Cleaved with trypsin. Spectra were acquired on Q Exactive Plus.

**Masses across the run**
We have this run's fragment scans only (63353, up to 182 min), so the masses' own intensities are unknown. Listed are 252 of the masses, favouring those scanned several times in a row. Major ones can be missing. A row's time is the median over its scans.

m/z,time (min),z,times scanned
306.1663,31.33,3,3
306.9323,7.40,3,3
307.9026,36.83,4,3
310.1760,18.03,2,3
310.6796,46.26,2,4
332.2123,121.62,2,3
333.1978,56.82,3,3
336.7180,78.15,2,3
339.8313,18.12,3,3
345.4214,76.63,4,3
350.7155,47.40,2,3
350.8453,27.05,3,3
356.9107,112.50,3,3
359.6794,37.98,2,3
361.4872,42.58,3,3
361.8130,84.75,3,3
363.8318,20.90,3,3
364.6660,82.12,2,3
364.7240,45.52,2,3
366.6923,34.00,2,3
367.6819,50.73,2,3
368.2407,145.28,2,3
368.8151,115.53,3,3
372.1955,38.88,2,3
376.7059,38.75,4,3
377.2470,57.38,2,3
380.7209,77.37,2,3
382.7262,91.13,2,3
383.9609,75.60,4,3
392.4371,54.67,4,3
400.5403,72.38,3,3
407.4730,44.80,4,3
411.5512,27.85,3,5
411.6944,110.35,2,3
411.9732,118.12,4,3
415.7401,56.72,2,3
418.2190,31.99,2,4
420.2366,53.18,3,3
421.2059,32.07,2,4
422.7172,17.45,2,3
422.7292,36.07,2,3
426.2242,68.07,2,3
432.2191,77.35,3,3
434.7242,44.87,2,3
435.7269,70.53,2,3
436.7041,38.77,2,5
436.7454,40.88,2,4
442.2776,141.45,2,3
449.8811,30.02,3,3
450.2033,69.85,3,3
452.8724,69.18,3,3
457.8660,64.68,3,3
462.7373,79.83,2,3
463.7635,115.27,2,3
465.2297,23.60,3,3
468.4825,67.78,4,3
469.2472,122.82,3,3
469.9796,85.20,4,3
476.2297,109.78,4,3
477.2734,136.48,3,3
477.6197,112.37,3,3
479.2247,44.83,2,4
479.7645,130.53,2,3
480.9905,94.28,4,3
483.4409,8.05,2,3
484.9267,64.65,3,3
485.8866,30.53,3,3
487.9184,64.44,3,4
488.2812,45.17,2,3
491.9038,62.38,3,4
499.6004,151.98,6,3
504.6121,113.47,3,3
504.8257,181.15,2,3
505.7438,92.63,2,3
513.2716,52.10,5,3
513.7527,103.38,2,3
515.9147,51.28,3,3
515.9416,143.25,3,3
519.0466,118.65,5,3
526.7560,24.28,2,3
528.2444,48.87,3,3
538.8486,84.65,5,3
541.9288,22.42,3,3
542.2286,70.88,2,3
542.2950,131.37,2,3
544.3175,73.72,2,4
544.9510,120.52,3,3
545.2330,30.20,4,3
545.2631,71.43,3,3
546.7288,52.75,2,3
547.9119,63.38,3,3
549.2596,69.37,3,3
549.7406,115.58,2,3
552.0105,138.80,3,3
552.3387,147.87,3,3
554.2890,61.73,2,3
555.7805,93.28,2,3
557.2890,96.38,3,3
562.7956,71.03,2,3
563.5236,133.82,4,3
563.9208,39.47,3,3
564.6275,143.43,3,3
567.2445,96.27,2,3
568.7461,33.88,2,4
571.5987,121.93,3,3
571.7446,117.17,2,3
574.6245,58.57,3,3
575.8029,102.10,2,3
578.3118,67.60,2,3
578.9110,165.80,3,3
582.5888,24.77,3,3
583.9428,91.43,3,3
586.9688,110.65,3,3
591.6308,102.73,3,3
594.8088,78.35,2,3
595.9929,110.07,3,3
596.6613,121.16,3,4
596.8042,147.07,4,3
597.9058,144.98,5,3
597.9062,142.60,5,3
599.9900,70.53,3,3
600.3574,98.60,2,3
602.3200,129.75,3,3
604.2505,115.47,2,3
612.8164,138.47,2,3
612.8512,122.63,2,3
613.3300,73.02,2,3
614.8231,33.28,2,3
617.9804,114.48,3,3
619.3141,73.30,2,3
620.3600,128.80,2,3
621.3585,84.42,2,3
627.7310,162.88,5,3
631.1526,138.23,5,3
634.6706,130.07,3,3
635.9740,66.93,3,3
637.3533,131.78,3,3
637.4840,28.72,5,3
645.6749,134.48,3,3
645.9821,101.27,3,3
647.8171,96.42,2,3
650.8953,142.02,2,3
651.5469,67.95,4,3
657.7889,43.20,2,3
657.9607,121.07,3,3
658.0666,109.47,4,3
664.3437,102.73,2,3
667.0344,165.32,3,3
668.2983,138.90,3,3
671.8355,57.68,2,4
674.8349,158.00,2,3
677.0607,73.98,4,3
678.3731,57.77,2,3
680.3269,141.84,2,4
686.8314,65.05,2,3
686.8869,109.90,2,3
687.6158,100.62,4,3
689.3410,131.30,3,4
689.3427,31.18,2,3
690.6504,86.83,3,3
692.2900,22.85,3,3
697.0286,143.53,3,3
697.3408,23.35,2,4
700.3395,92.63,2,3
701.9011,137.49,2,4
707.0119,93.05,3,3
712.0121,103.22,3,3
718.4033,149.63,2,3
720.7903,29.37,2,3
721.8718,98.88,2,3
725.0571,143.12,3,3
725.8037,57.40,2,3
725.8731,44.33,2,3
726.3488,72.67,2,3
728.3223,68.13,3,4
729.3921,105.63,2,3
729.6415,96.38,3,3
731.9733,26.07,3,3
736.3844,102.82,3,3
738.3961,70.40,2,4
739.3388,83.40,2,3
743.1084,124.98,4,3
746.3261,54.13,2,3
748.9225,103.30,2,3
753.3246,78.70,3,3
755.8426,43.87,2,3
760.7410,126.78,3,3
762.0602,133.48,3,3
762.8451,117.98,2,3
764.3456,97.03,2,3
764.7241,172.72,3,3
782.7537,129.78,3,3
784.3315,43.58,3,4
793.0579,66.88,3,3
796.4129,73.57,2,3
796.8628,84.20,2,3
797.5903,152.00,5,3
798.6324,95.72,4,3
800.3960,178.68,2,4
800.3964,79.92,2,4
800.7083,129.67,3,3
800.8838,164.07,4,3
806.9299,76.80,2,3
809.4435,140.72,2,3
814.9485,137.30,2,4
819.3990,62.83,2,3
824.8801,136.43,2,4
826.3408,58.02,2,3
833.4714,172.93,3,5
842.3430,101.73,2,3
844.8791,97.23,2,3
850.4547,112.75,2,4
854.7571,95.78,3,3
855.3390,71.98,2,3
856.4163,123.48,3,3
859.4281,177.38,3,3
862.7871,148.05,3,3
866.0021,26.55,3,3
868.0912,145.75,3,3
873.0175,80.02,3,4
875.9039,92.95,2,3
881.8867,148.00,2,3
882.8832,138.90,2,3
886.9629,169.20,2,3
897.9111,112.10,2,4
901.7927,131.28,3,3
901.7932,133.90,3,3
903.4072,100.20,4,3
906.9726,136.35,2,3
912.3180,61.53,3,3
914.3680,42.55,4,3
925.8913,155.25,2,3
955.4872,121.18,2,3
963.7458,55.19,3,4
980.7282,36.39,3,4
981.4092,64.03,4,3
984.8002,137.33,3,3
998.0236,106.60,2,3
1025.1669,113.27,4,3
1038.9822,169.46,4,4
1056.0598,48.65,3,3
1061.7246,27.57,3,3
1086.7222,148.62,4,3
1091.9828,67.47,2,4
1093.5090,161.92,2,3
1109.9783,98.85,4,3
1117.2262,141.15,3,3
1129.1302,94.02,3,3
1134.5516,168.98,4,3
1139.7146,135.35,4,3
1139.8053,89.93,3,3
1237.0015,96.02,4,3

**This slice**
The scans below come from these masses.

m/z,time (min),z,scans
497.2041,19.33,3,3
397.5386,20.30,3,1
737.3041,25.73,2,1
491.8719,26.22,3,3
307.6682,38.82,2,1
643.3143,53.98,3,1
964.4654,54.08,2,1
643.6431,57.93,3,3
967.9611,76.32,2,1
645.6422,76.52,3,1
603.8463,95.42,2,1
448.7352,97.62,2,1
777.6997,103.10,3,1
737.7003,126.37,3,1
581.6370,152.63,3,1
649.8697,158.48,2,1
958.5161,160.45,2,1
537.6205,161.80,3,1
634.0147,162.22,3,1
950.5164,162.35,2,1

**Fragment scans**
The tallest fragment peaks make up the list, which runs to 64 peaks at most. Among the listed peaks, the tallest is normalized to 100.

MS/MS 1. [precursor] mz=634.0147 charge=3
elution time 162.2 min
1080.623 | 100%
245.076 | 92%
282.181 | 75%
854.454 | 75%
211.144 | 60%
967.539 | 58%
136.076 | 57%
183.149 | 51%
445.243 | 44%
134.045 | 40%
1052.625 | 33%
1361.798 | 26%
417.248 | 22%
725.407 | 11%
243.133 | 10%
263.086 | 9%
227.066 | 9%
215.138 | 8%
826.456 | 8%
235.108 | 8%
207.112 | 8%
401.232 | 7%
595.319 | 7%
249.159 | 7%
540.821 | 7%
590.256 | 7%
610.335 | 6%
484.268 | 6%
Ion assignments: 134.045 y1 | 263.086 y2 | 401.232 b3 | 725.407 b6 | 854.454 b7 | 967.539 b8 | 484.268 b8 2+ | 1080.623 b9 | 540.821 b9 2+ | 1361.798 b12 | 245.076 y2-H2O | 826.456 a7 | 1052.625 a9 | 183.149 PL-CO internal | 207.112 AY-CO internal | 211.144 PL internal | 215.138 EL-CO internal | 235.108 AY internal | 243.133 EL internal | 282.181 PLA internal | 445.243 PLAY internal | 136.076 Y immonium
Top hit: MLRPLNELLPLAYIED, 0.99

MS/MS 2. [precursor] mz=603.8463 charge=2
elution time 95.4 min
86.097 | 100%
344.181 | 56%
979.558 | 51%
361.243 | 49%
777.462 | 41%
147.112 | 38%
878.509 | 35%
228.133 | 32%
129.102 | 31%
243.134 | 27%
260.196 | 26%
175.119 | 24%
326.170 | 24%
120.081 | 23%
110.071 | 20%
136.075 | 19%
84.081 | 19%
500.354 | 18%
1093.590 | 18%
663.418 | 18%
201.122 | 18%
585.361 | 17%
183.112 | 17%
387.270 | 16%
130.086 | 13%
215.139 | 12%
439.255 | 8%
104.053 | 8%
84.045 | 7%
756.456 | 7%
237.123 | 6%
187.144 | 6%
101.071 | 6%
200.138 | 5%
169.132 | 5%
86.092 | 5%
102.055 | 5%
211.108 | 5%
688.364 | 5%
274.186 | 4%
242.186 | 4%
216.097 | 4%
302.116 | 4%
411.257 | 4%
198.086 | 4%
Ion assignments: 175.119 y1 | 274.186 y2 | 387.270 y3 | 500.354 y4 | 663.418 y5 | 777.462 y6 | 878.509 y7 | 979.558 y8 | 1093.590 y9 | 228.133 b2 | 211.108 b2-NH3 | 200.138 a2 | 198.086 NT-H2O internal | 216.097 NT internal | 86.097 L/I immonium | 136.075 Y immonium
Top hit: LNTTNYLLVR, 0.99

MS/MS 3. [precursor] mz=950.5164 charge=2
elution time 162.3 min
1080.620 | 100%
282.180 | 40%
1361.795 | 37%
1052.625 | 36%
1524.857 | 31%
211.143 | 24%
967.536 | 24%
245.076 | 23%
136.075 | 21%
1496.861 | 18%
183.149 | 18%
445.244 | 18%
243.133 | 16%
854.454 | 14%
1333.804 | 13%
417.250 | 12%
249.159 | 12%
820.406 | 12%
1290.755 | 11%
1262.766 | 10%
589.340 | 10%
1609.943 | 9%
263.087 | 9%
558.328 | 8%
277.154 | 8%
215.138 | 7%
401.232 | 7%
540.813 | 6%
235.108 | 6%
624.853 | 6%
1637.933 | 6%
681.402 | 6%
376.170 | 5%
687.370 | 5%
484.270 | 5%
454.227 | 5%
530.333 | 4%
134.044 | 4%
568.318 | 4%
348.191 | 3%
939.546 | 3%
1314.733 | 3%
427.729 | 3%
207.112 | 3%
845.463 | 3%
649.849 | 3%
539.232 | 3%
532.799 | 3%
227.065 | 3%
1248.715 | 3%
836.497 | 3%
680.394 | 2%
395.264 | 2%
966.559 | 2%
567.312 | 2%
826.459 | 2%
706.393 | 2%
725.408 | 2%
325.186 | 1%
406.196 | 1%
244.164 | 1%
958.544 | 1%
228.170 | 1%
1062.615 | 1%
Same neutral mass as scan 1, at another charge and at about the same time. Shared peaks include scan 1's b7, b8, b8 2+, b9, b9 2+, b12, y1 and y2.
Ion assignments: 134.044 y1 | 263.087 y2 | 376.170 y3 | 539.232 y4 | 820.406 y7 | 401.232 b3 | 725.408 b6 | 854.454 b7 | 967.536 b8 | 484.270 b8 2+ | 1080.620 b9 | 540.813 b9 2+ | 589.340 b10 2+ | 1290.755 b11 | 1361.795 b12 | 681.402 b12 2+ | 1524.857 b13 | 1637.933 b14 | 245.076 y2-H2O | 1062.615 b9-H2O | 826.459 a7 | 939.546 a8 | 1052.625 a9 | 1262.766 a11 | 1333.804 a12 | 1496.861 a13 | 1609.943 a14 | 183.149 PL-CO internal | 207.112 AY-CO internal | 211.143 PL internal | 215.138 EL-CO internal | 235.108 AY internal | 243.133 EL internal | 249.159 YI-CO internal | 277.154 YI internal | 282.180 PLA internal | 325.186 PLN internal | 348.191 LAY internal | 395.264 LPLA internal | 406.196 YIE internal | 445.244 PLAY internal | 454.227 PLNE internal | 558.328 PLAYI internal | 567.312 PLNEL internal | 680.394 PLNELL internal | 687.370 PLAYIE internal | 136.075 Y immonium
Top hit: MLRPLNELLPLAYIED, 0.99

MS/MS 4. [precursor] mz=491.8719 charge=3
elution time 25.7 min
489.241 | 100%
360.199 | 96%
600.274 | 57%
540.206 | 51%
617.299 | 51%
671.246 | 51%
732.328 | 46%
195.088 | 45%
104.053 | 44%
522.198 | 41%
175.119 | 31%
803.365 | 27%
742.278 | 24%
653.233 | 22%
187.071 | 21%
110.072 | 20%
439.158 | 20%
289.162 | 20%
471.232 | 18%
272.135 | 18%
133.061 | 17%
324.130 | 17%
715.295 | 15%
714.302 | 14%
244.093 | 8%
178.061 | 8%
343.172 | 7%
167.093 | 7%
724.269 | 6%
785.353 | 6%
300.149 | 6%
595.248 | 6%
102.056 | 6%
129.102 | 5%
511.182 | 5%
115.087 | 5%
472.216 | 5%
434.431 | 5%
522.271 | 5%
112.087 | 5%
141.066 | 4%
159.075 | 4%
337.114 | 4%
Ion assignments: 175.119 y1 | 289.162 y2 | 360.199 y3 | 489.241 y4 | 617.299 y5 | 732.328 y6 | 803.365 y7 | 195.088 b2 | 324.130 b3 | 439.158 b4 | 540.206 b5 | 671.246 b6 | 742.278 b7 | 272.135 y2-NH3 | 343.172 y3-NH3 | 471.232 y4-H2O | 472.216 y4-NH3 | 600.274 y5-NH3 | 300.149 y5-H2O 2+ | 715.295 y6-NH3 | 785.353 y7-H2O | 522.198 b5-H2O | 653.233 b6-H2O | 724.269 b7-H2O | 167.093 a2 | 159.075 AD-CO internal | 187.071 AD internal | 244.093 DQ internal | 102.056 E immonium | 104.053 M immonium | 110.072 H immonium | 112.087 R-NH3 immonium
Top hit: GHEDTMADQEANR, 0.99

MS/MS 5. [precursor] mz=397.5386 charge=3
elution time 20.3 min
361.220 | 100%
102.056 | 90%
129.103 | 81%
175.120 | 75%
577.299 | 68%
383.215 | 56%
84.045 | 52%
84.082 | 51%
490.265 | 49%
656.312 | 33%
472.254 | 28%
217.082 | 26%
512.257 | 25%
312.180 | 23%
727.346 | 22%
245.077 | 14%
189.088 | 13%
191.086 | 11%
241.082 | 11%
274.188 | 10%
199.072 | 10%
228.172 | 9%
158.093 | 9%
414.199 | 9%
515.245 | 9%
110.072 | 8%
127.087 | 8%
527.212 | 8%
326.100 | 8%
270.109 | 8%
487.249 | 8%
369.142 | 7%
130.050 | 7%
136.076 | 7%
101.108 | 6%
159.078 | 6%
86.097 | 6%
Ion assignments: 175.120 y1 | 274.188 y2 | 361.220 y3 | 490.265 y4 | 577.299 y5 | 228.172 b2 | 158.093 y1-NH3 | 472.254 y4-H2O | 515.245 KQEE internal | 84.045 E-H2O immonium | 84.082 K-NH3 immonium | 101.108 K immonium | 102.056 E immonium
Top hit: VKQEESESVR, 0.98
Likely interfering peptide: M(ox)ADEAGSEAHR, charge 3, m/z 397.17; its peaks: 312.180 y2 | 383.215 y3 | 512.257 y4 | 656.312 y6 | 727.346 y7

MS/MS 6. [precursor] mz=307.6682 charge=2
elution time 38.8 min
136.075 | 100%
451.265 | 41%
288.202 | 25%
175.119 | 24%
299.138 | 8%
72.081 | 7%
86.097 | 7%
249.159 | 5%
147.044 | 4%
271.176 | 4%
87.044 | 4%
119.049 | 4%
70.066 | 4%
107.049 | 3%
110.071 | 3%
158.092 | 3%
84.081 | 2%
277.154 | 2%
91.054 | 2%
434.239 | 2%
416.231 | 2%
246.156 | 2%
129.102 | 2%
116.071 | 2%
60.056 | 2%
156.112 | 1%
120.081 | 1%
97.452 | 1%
Ion assignments: nothing assigned
Top hit: no reliable match

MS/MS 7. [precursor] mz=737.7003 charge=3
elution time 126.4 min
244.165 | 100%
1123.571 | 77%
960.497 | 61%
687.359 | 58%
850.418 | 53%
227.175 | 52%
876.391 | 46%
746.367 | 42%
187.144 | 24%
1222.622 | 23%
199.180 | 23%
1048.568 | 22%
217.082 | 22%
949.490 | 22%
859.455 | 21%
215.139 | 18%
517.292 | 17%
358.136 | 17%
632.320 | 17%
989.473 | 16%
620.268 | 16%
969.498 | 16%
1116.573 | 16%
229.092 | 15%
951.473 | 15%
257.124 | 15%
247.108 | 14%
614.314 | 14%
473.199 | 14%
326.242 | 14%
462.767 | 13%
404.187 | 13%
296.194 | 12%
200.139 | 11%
Ion assignments: 244.165 y2 | 517.292 y5 | 632.320 y6 | 746.367 y7 | 859.455 y8 | 960.497 y9 | 1123.571 y10 | 1222.622 y11 | 217.082 b2 | 473.199 b4 | 620.268 b5 | 876.391 b7 | 989.473 b8 | 614.314 y6-H2O | 187.144 TL-CO internal | 215.139 TL internal | 257.124 QQ internal
Top hit: SEQQFQQIVYTLNDTTAPK, 0.99

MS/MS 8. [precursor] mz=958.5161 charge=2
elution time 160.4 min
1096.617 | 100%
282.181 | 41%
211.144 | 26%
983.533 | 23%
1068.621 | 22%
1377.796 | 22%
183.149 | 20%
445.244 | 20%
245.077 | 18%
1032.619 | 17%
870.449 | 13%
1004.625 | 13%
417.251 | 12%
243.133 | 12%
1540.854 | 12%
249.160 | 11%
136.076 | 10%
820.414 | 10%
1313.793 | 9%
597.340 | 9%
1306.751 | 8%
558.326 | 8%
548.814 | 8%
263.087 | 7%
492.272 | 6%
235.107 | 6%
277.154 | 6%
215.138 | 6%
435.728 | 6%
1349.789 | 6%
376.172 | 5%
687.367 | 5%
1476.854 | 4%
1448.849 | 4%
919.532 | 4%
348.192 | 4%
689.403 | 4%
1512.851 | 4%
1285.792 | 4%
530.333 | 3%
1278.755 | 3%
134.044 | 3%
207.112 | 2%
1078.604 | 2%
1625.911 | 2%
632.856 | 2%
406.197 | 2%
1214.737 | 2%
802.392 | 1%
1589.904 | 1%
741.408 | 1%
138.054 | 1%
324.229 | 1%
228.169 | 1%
Against scan 1, the neutral mass is about 16.00 Da heavier. The peaks in common include scan 1's y1 and y2. Shifted by that mass, divided by the ion's charge: that scan's b6 to 741.408, b7 to 870.449, b8 to 983.533, b8 2+ to 492.272, b9 to 1096.617.
Ion assignments: 134.044 y1 | 263.087 y2 | 376.172 y3 | 820.414 y7 | 741.408 b6 | 870.449 b7 | 983.533 b8 | 492.272 b8 2+ | 1096.617 b9 | 548.814 b9 2+ | 597.340 b10 2+ | 1306.751 b11 | 1377.796 b12 | 689.403 b12 2+ | 1540.854 b13 | 245.077 y2-H2O | 802.392 y7-H2O | 919.532 b8-CH4SO | 1032.619 b9-CH4SO | 1078.604 b9-H2O | 1313.793 b12-CH4SO | 1476.854 b13-CH4SO | 1068.621 a9 | 1278.755 a11 | 1349.789 a12 | 1512.851 a13 | 183.149 PL-CO internal | 207.112 AY-CO internal | 211.144 PL internal | 215.138 EL-CO internal | 235.107 AY internal | 243.133 EL internal | 249.160 YI-CO internal | 277.154 YI internal | 282.181 PLA internal | 324.229 LLP internal | 348.192 LAY internal | 406.197 YIE internal | 445.244 PLAY internal | 558.326 PLAYI internal | 687.367 PLAYIE internal | 136.076 Y immonium
Top hit: M(ox)LRPLNELLPLAYIED, 0.95

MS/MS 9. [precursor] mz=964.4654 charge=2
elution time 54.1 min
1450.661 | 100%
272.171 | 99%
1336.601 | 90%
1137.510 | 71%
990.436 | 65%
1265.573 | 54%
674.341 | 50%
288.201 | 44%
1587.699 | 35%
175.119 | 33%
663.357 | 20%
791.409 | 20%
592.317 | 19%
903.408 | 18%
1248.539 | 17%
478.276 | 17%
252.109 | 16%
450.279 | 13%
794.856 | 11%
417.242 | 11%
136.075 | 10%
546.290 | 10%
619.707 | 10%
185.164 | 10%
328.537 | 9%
Ion assignments: 175.119 y1 | 288.201 y2 | 417.242 y3 | 546.290 y4 | 674.341 y5 | 903.408 y7 | 990.436 y8 | 1137.510 y9 | 1265.573 y10 | 1336.601 y11 | 1450.661 y12 | 1587.699 y13 | 478.276 b4 | 592.317 b5 | 663.357 b6 | 791.409 b7 | 1248.539 y10-NH3 | 185.164 a2 | 450.279 a4 | 252.109 HN internal
Top hit: VLQHNAQFSNDQEEIR, 0.99

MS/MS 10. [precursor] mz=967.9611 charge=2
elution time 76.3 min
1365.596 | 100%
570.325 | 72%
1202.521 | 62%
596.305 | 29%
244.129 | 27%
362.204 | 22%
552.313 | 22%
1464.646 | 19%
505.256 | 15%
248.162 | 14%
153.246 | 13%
Ion assignments: 248.162 y2 | 362.204 y3 | 596.305 y5 | 1202.521 y10 | 1365.596 y11 | 570.325 b5 | 552.313 b5-H2O | 244.129 DK internal
Top hit: LNDKVYSQDFEAYNTK, 0.90

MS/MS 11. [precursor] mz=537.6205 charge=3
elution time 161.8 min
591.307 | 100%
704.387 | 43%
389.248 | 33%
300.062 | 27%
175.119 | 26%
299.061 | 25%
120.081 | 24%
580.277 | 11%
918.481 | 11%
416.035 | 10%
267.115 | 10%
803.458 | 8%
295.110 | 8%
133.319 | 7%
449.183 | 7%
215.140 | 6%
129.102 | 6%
Ion assignments: 175.119 y1 | 389.248 y3 | 591.307 y5 | 704.387 y6 | 803.458 y7 | 918.481 y8 | 295.110 b2 | 580.277 b5 | 449.183 b4-H2O | 267.115 a2 | 215.140 TL internal
Top hit: MYTALIDVISDTLR, 0.99

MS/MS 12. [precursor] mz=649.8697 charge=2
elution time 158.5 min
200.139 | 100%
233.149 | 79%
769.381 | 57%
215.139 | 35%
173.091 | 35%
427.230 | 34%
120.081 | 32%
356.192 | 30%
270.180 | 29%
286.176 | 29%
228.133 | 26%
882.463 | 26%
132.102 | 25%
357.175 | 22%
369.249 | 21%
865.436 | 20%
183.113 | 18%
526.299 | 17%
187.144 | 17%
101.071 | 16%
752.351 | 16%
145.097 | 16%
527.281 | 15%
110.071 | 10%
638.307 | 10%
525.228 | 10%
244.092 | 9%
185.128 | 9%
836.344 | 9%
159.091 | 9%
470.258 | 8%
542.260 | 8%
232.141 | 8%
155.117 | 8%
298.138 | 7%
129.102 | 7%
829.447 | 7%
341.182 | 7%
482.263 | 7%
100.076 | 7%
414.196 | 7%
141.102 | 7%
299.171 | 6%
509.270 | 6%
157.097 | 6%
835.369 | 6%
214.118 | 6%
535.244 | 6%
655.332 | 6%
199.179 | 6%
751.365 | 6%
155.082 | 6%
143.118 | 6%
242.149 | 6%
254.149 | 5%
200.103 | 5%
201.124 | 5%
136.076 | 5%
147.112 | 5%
Ion assignments: 132.102 y1 | 233.149 y2 | 228.133 b2 | 356.192 b3 | 427.230 b4 | 526.299 b5 | 769.381 b7 | 882.463 b8 | 215.139 y2-H2O | 286.176 y3-H2O | 509.270 b5-NH3 | 751.365 b7-H2O | 752.351 b7-NH3 | 865.436 b8-NH3 | 200.139 a2 | 145.097 AT-CO internal | 155.082 AT-H2O internal | 173.091 AT internal | 185.128 IA internal | 200.103 QA internal | 214.118 VN internal | 242.149 IQ internal | 244.092 NE internal | 299.171 QAV internal | 357.175 NEI internal | 414.196 AVNE internal | 470.258 NEII internal | 101.071 Q immonium
Top hit: NIQAVNEIIATL, 0.99

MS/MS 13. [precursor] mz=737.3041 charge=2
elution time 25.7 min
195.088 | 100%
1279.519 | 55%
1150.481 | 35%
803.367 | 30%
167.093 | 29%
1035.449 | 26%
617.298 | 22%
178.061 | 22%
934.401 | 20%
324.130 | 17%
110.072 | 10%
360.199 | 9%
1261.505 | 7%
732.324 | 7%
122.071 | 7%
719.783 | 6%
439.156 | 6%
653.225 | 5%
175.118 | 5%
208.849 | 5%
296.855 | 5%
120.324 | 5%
The same neutral mass as scan 4, at another charge and at about the same time. Recurring here: that scan's b2, b3, b4, y1, y3, y5, y6 and y7.
Ion assignments: 175.118 y1 | 360.199 y3 | 617.298 y5 | 732.324 y6 | 803.367 y7 | 934.401 y8 | 1035.449 y9 | 1150.481 y10 | 1279.519 y11 | 195.088 b2 | 324.130 b3 | 439.156 b4 | 1261.505 y11-H2O | 167.093 a2 | 110.072 H immonium
Top hit: GHEDTMADQEANR, 0.99

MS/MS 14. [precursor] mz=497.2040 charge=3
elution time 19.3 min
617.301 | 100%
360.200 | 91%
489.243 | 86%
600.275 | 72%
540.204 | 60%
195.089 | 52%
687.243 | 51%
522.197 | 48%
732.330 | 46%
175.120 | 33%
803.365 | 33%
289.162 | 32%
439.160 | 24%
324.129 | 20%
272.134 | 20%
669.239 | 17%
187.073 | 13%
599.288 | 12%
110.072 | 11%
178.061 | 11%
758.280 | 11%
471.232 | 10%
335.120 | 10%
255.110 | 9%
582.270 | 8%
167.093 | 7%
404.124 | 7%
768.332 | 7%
Relative to scan 4, the neutral mass is about 16.00 Da heavier. Recurring here: scan 4's b5, y1, y2, y3, y4, y5, y6 and y7. Moved by the same mass: scan 4's b6 to 687.243, b7 to 758.280.
Ion assignments: 175.120 y1 | 289.162 y2 | 360.200 y3 | 489.243 y4 | 617.301 y5 | 732.330 y6 | 803.365 y7 | 195.089 b2 | 324.129 b3 | 439.160 b4 | 540.204 b5 | 687.243 b6 | 758.280 b7 | 272.134 y2-NH3 | 471.232 y4-H2O | 599.288 y5-H2O | 600.275 y5-NH3 | 522.197 b5-H2O | 335.120 b6-H2O 2+ | 167.093 a2 | 187.073 AD internal | 110.072 H immonium
Top hit: GHEDTM(ox)ADQEANR, 0.99

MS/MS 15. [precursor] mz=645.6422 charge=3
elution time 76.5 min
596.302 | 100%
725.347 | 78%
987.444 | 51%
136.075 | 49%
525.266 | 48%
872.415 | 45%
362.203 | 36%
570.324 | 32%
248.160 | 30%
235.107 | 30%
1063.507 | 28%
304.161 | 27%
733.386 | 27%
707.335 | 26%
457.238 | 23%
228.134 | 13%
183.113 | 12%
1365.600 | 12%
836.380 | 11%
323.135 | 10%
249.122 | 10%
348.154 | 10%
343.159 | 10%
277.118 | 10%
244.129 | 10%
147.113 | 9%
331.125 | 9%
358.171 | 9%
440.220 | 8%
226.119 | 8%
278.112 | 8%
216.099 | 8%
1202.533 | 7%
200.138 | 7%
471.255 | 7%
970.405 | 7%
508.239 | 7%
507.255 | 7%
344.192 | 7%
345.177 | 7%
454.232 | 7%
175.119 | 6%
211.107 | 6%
The same neutral mass as scan 10, in a different charge state and at about the same time. Shared peaks include that scan's b5, y2, y3, y5, y10 and y11.
Ion assignments: 147.113 y1 | 248.160 y2 | 362.203 y3 | 525.266 y4 | 596.302 y5 | 725.347 y6 | 872.415 y7 | 987.444 y8 | 1202.533 y10 | 1365.600 y11 | 228.134 b2 | 343.159 b3 | 471.255 b4 | 570.324 b5 | 733.386 b6 | 1063.507 b9 | 344.192 y3-H2O | 345.177 y3-NH3 | 507.255 y4-H2O | 508.239 y4-NH3 | 707.335 y6-H2O | 970.405 y8-NH3 | 211.107 b2-NH3 | 454.232 b4-NH3 | 200.138 a2 | 216.099 SQ internal | 235.107 AY internal | 244.129 DK internal | 249.122 FE-CO internal | 277.118 FE internal | 278.112 YN internal | 331.125 SQD internal | 348.154 FEA internal | 358.171 NDK internal | 457.238 NDKV internal | 136.075 Y immonium
Top hit: LNDKVYSQDFEAYNTK, 0.99

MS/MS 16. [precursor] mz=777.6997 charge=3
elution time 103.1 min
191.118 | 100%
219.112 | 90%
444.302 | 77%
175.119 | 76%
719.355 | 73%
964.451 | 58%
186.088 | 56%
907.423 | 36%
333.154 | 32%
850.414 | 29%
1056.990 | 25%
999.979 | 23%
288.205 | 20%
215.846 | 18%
Ion assignments: 175.119 y1 | 444.302 y3 | 719.355 y12 2+ | 850.414 y14 2+ | 907.423 y15 2+ | 964.451 y16 2+ | 999.979 y17 2+ | 1056.990 y18 2+ | 219.112 b2 | 333.154 b3 | 191.118 a2 | 186.088 AN internal
Top hit: FANANNFDNTYGQVSEDLRR, 0.90

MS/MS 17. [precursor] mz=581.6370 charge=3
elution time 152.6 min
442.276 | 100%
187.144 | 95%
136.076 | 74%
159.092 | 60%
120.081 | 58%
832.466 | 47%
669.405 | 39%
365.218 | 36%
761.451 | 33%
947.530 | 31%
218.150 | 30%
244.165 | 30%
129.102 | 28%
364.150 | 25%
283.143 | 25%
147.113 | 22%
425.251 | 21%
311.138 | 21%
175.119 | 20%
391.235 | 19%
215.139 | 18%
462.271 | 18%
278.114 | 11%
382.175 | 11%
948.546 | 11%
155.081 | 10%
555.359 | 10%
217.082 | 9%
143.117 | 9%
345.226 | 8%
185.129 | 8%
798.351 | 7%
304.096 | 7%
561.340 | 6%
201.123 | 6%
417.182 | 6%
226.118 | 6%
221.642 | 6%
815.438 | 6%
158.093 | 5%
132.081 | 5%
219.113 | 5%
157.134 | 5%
Ion assignments: 175.119 y1 | 345.226 y3 | 442.276 y4 | 221.642 y4 2+ | 555.359 y5 | 669.405 y6 | 832.466 y7 | 311.138 b2 | 382.175 b3 | 798.351 b7 | 158.093 y1-NH3 | 425.251 y4-NH3 | 815.438 y7-NH3 | 283.143 a2 | 155.081 PG internal | 157.134 AI-CO internal | 185.129 AI internal | 278.114 YN internal | 304.096 N(deam)GM internal | 417.182 IN(deam)GM internal | 120.081 F immonium | 136.076 Y immonium
Top hit: FYAIN(deam)GMIYNLPGLR, 0.90

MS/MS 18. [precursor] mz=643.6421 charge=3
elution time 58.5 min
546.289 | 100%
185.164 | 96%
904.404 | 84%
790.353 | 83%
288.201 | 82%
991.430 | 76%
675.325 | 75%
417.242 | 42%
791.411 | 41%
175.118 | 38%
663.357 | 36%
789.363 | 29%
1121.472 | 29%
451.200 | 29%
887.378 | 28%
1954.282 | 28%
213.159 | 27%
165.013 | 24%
Compared with scan 9, the neutral mass is about 0.99 Da heavier. Recurring here: scan 9's b6, b7, y1, y2, y3 and y4. Moved by the same mass: scan 9's y5 to 675.325, y7 to 904.404, y8 to 991.430.
Ion assignments: 175.118 y1 | 288.201 y2 | 417.242 y3 | 546.289 y4 | 675.325 y5 | 790.353 y6 | 904.404 y7 | 991.430 y8 | 213.159 b2 | 663.357 b6 | 791.411 b7 | 887.378 y7-NH3 | 1121.472 y9-NH3 | 185.164 a2 | 451.200 QHNA internal
Top hit: VLQHNAQFSNDQ(deam)EEIR, 0.98

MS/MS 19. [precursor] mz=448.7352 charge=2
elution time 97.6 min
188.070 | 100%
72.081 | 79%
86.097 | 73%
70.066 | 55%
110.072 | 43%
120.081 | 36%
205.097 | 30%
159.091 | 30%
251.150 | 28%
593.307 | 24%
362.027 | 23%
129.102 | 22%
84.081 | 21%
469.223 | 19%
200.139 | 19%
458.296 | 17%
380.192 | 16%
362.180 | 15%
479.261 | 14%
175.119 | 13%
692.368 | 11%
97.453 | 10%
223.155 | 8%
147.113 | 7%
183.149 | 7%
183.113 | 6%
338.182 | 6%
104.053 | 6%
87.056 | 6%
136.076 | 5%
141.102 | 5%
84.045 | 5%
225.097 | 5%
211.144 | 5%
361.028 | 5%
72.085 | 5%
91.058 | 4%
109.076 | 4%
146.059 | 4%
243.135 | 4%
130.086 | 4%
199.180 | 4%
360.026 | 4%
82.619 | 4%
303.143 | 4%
Ion assignments: 205.097 y1 | 251.150 b2 | 380.192 b3 | 479.261 b4 | 593.307 b5 | 692.368 b6 | 362.180 b3-H2O | 223.155 a2 | 243.135 LE internal | 72.081 V immonium | 84.045 E-H2O immonium | 86.097 L/I immonium | 87.056 N immonium | 110.072 H immonium | 159.091 W immonium
Top hit: HLEVNVW, 0.95

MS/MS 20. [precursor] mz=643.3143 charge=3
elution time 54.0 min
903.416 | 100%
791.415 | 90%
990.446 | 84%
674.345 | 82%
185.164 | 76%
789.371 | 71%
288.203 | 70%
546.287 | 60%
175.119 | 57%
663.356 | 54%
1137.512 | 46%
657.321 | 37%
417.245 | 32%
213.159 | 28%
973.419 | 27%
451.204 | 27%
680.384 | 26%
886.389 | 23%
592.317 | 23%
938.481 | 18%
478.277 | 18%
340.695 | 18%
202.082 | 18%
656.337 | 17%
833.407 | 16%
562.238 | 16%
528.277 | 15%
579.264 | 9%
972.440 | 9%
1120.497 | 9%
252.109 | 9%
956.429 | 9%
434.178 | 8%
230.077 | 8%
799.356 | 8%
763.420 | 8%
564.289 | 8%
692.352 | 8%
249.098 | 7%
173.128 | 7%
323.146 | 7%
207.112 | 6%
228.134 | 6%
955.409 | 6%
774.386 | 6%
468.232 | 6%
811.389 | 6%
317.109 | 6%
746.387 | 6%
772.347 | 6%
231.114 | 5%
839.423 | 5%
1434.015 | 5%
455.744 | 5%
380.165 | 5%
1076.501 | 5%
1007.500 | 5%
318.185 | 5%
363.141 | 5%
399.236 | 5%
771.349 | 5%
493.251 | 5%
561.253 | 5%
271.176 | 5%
The same neutral mass as scan 9, at another charge and at about the same time. Shared peaks include scan 9's y1, y2, y3, y4, y5, y7, y8 and y9.
Ion assignments: 175.119 y1 | 288.203 y2 | 417.245 y3 | 546.287 y4 | 674.345 y5 | 789.371 y6 | 903.416 y7 | 990.446 y8 | 1137.512 y9 | 213.159 b2 | 478.277 b4 | 592.317 b5 | 663.356 b6 | 791.415 b7 | 938.481 b8 | 271.176 y2-NH3 | 399.236 y3-H2O | 528.277 y4-H2O | 656.337 y5-H2O | 657.321 y5-NH3 | 772.347 y6-NH3 | 886.389 y7-NH3 | 972.440 y8-H2O | 973.419 y8-NH3 | 1120.497 y9-NH3 | 774.386 b7-NH3 | 1007.500 b9-H2O | 185.164 a2 | 763.420 a7 | 202.082 SN internal | 230.077 ND internal | 252.109 HN internal | 317.109 SND internal | 323.146 HNA internal | 380.165 QHN internal | 451.204 QHNA internal | 493.251 LQHN internal
Top hit: VLQHNAQFSNDQEEIR, 0.99

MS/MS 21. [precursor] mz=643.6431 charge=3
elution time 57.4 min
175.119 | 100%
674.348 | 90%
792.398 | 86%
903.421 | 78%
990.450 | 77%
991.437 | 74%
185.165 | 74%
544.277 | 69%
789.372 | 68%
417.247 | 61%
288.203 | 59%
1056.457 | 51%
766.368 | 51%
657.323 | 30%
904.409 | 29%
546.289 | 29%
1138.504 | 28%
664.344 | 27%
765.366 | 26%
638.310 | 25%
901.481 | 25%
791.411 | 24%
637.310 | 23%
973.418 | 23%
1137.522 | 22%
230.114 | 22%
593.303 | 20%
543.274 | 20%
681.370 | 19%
The same precursor as scan 18. A modification may sit on another residue here, which would move the fragments between the two sites. Recurring here: that scan's y1, y2, y3 and y4.
Ion assignments: 175.119 y1 | 288.203 y2 | 417.247 y3 | 546.289 y4 | 674.348 y5 | 789.372 y6 | 903.421 y7 | 990.450 y8 | 1137.522 y9 | 593.303 b5 | 664.344 b6 | 792.398 b7 | 657.323 y5-NH3 | 973.418 y8-NH3 | 185.165 a2
Top hit: VLQHN(deam)AQFSNDQEEIR, 0.70; or VLQ(deam)HNAQFSNDQEEIR, 0.25

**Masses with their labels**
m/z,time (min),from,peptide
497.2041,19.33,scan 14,GHEDTM(ox)ADQEANR
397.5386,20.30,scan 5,VKQEESESVR
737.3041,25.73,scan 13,GHEDTMADQEANR
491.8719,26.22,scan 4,GHEDTMADQEANR
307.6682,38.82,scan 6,unknown
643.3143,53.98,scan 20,VLQHNAQFSNDQEEIR
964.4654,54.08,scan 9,VLQHNAQFSNDQEEIR
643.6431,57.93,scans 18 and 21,VLQHNAQFSNDQ(deam)EEIR
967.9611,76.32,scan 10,LNDKVYSQDFEAYNTK
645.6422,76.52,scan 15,LNDKVYSQDFEAYNTK
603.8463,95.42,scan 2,LNTTNYLLVR
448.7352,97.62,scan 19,HLEVNVW
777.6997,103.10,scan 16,FANANNFDNTYGQVSEDLRR
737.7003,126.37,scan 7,SEQQFQQIVYTLNDTTAPK
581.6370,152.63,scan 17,FYAIN(deam)GMIYNLPGLR
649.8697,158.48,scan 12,NIQAVNEIIATL
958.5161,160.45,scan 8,M(ox)LRPLNELLPLAYIED
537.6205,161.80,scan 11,MYTALIDVISDTLR
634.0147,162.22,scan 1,MLRPLNELLPLAYIED
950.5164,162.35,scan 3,MLRPLNELLPLAYIED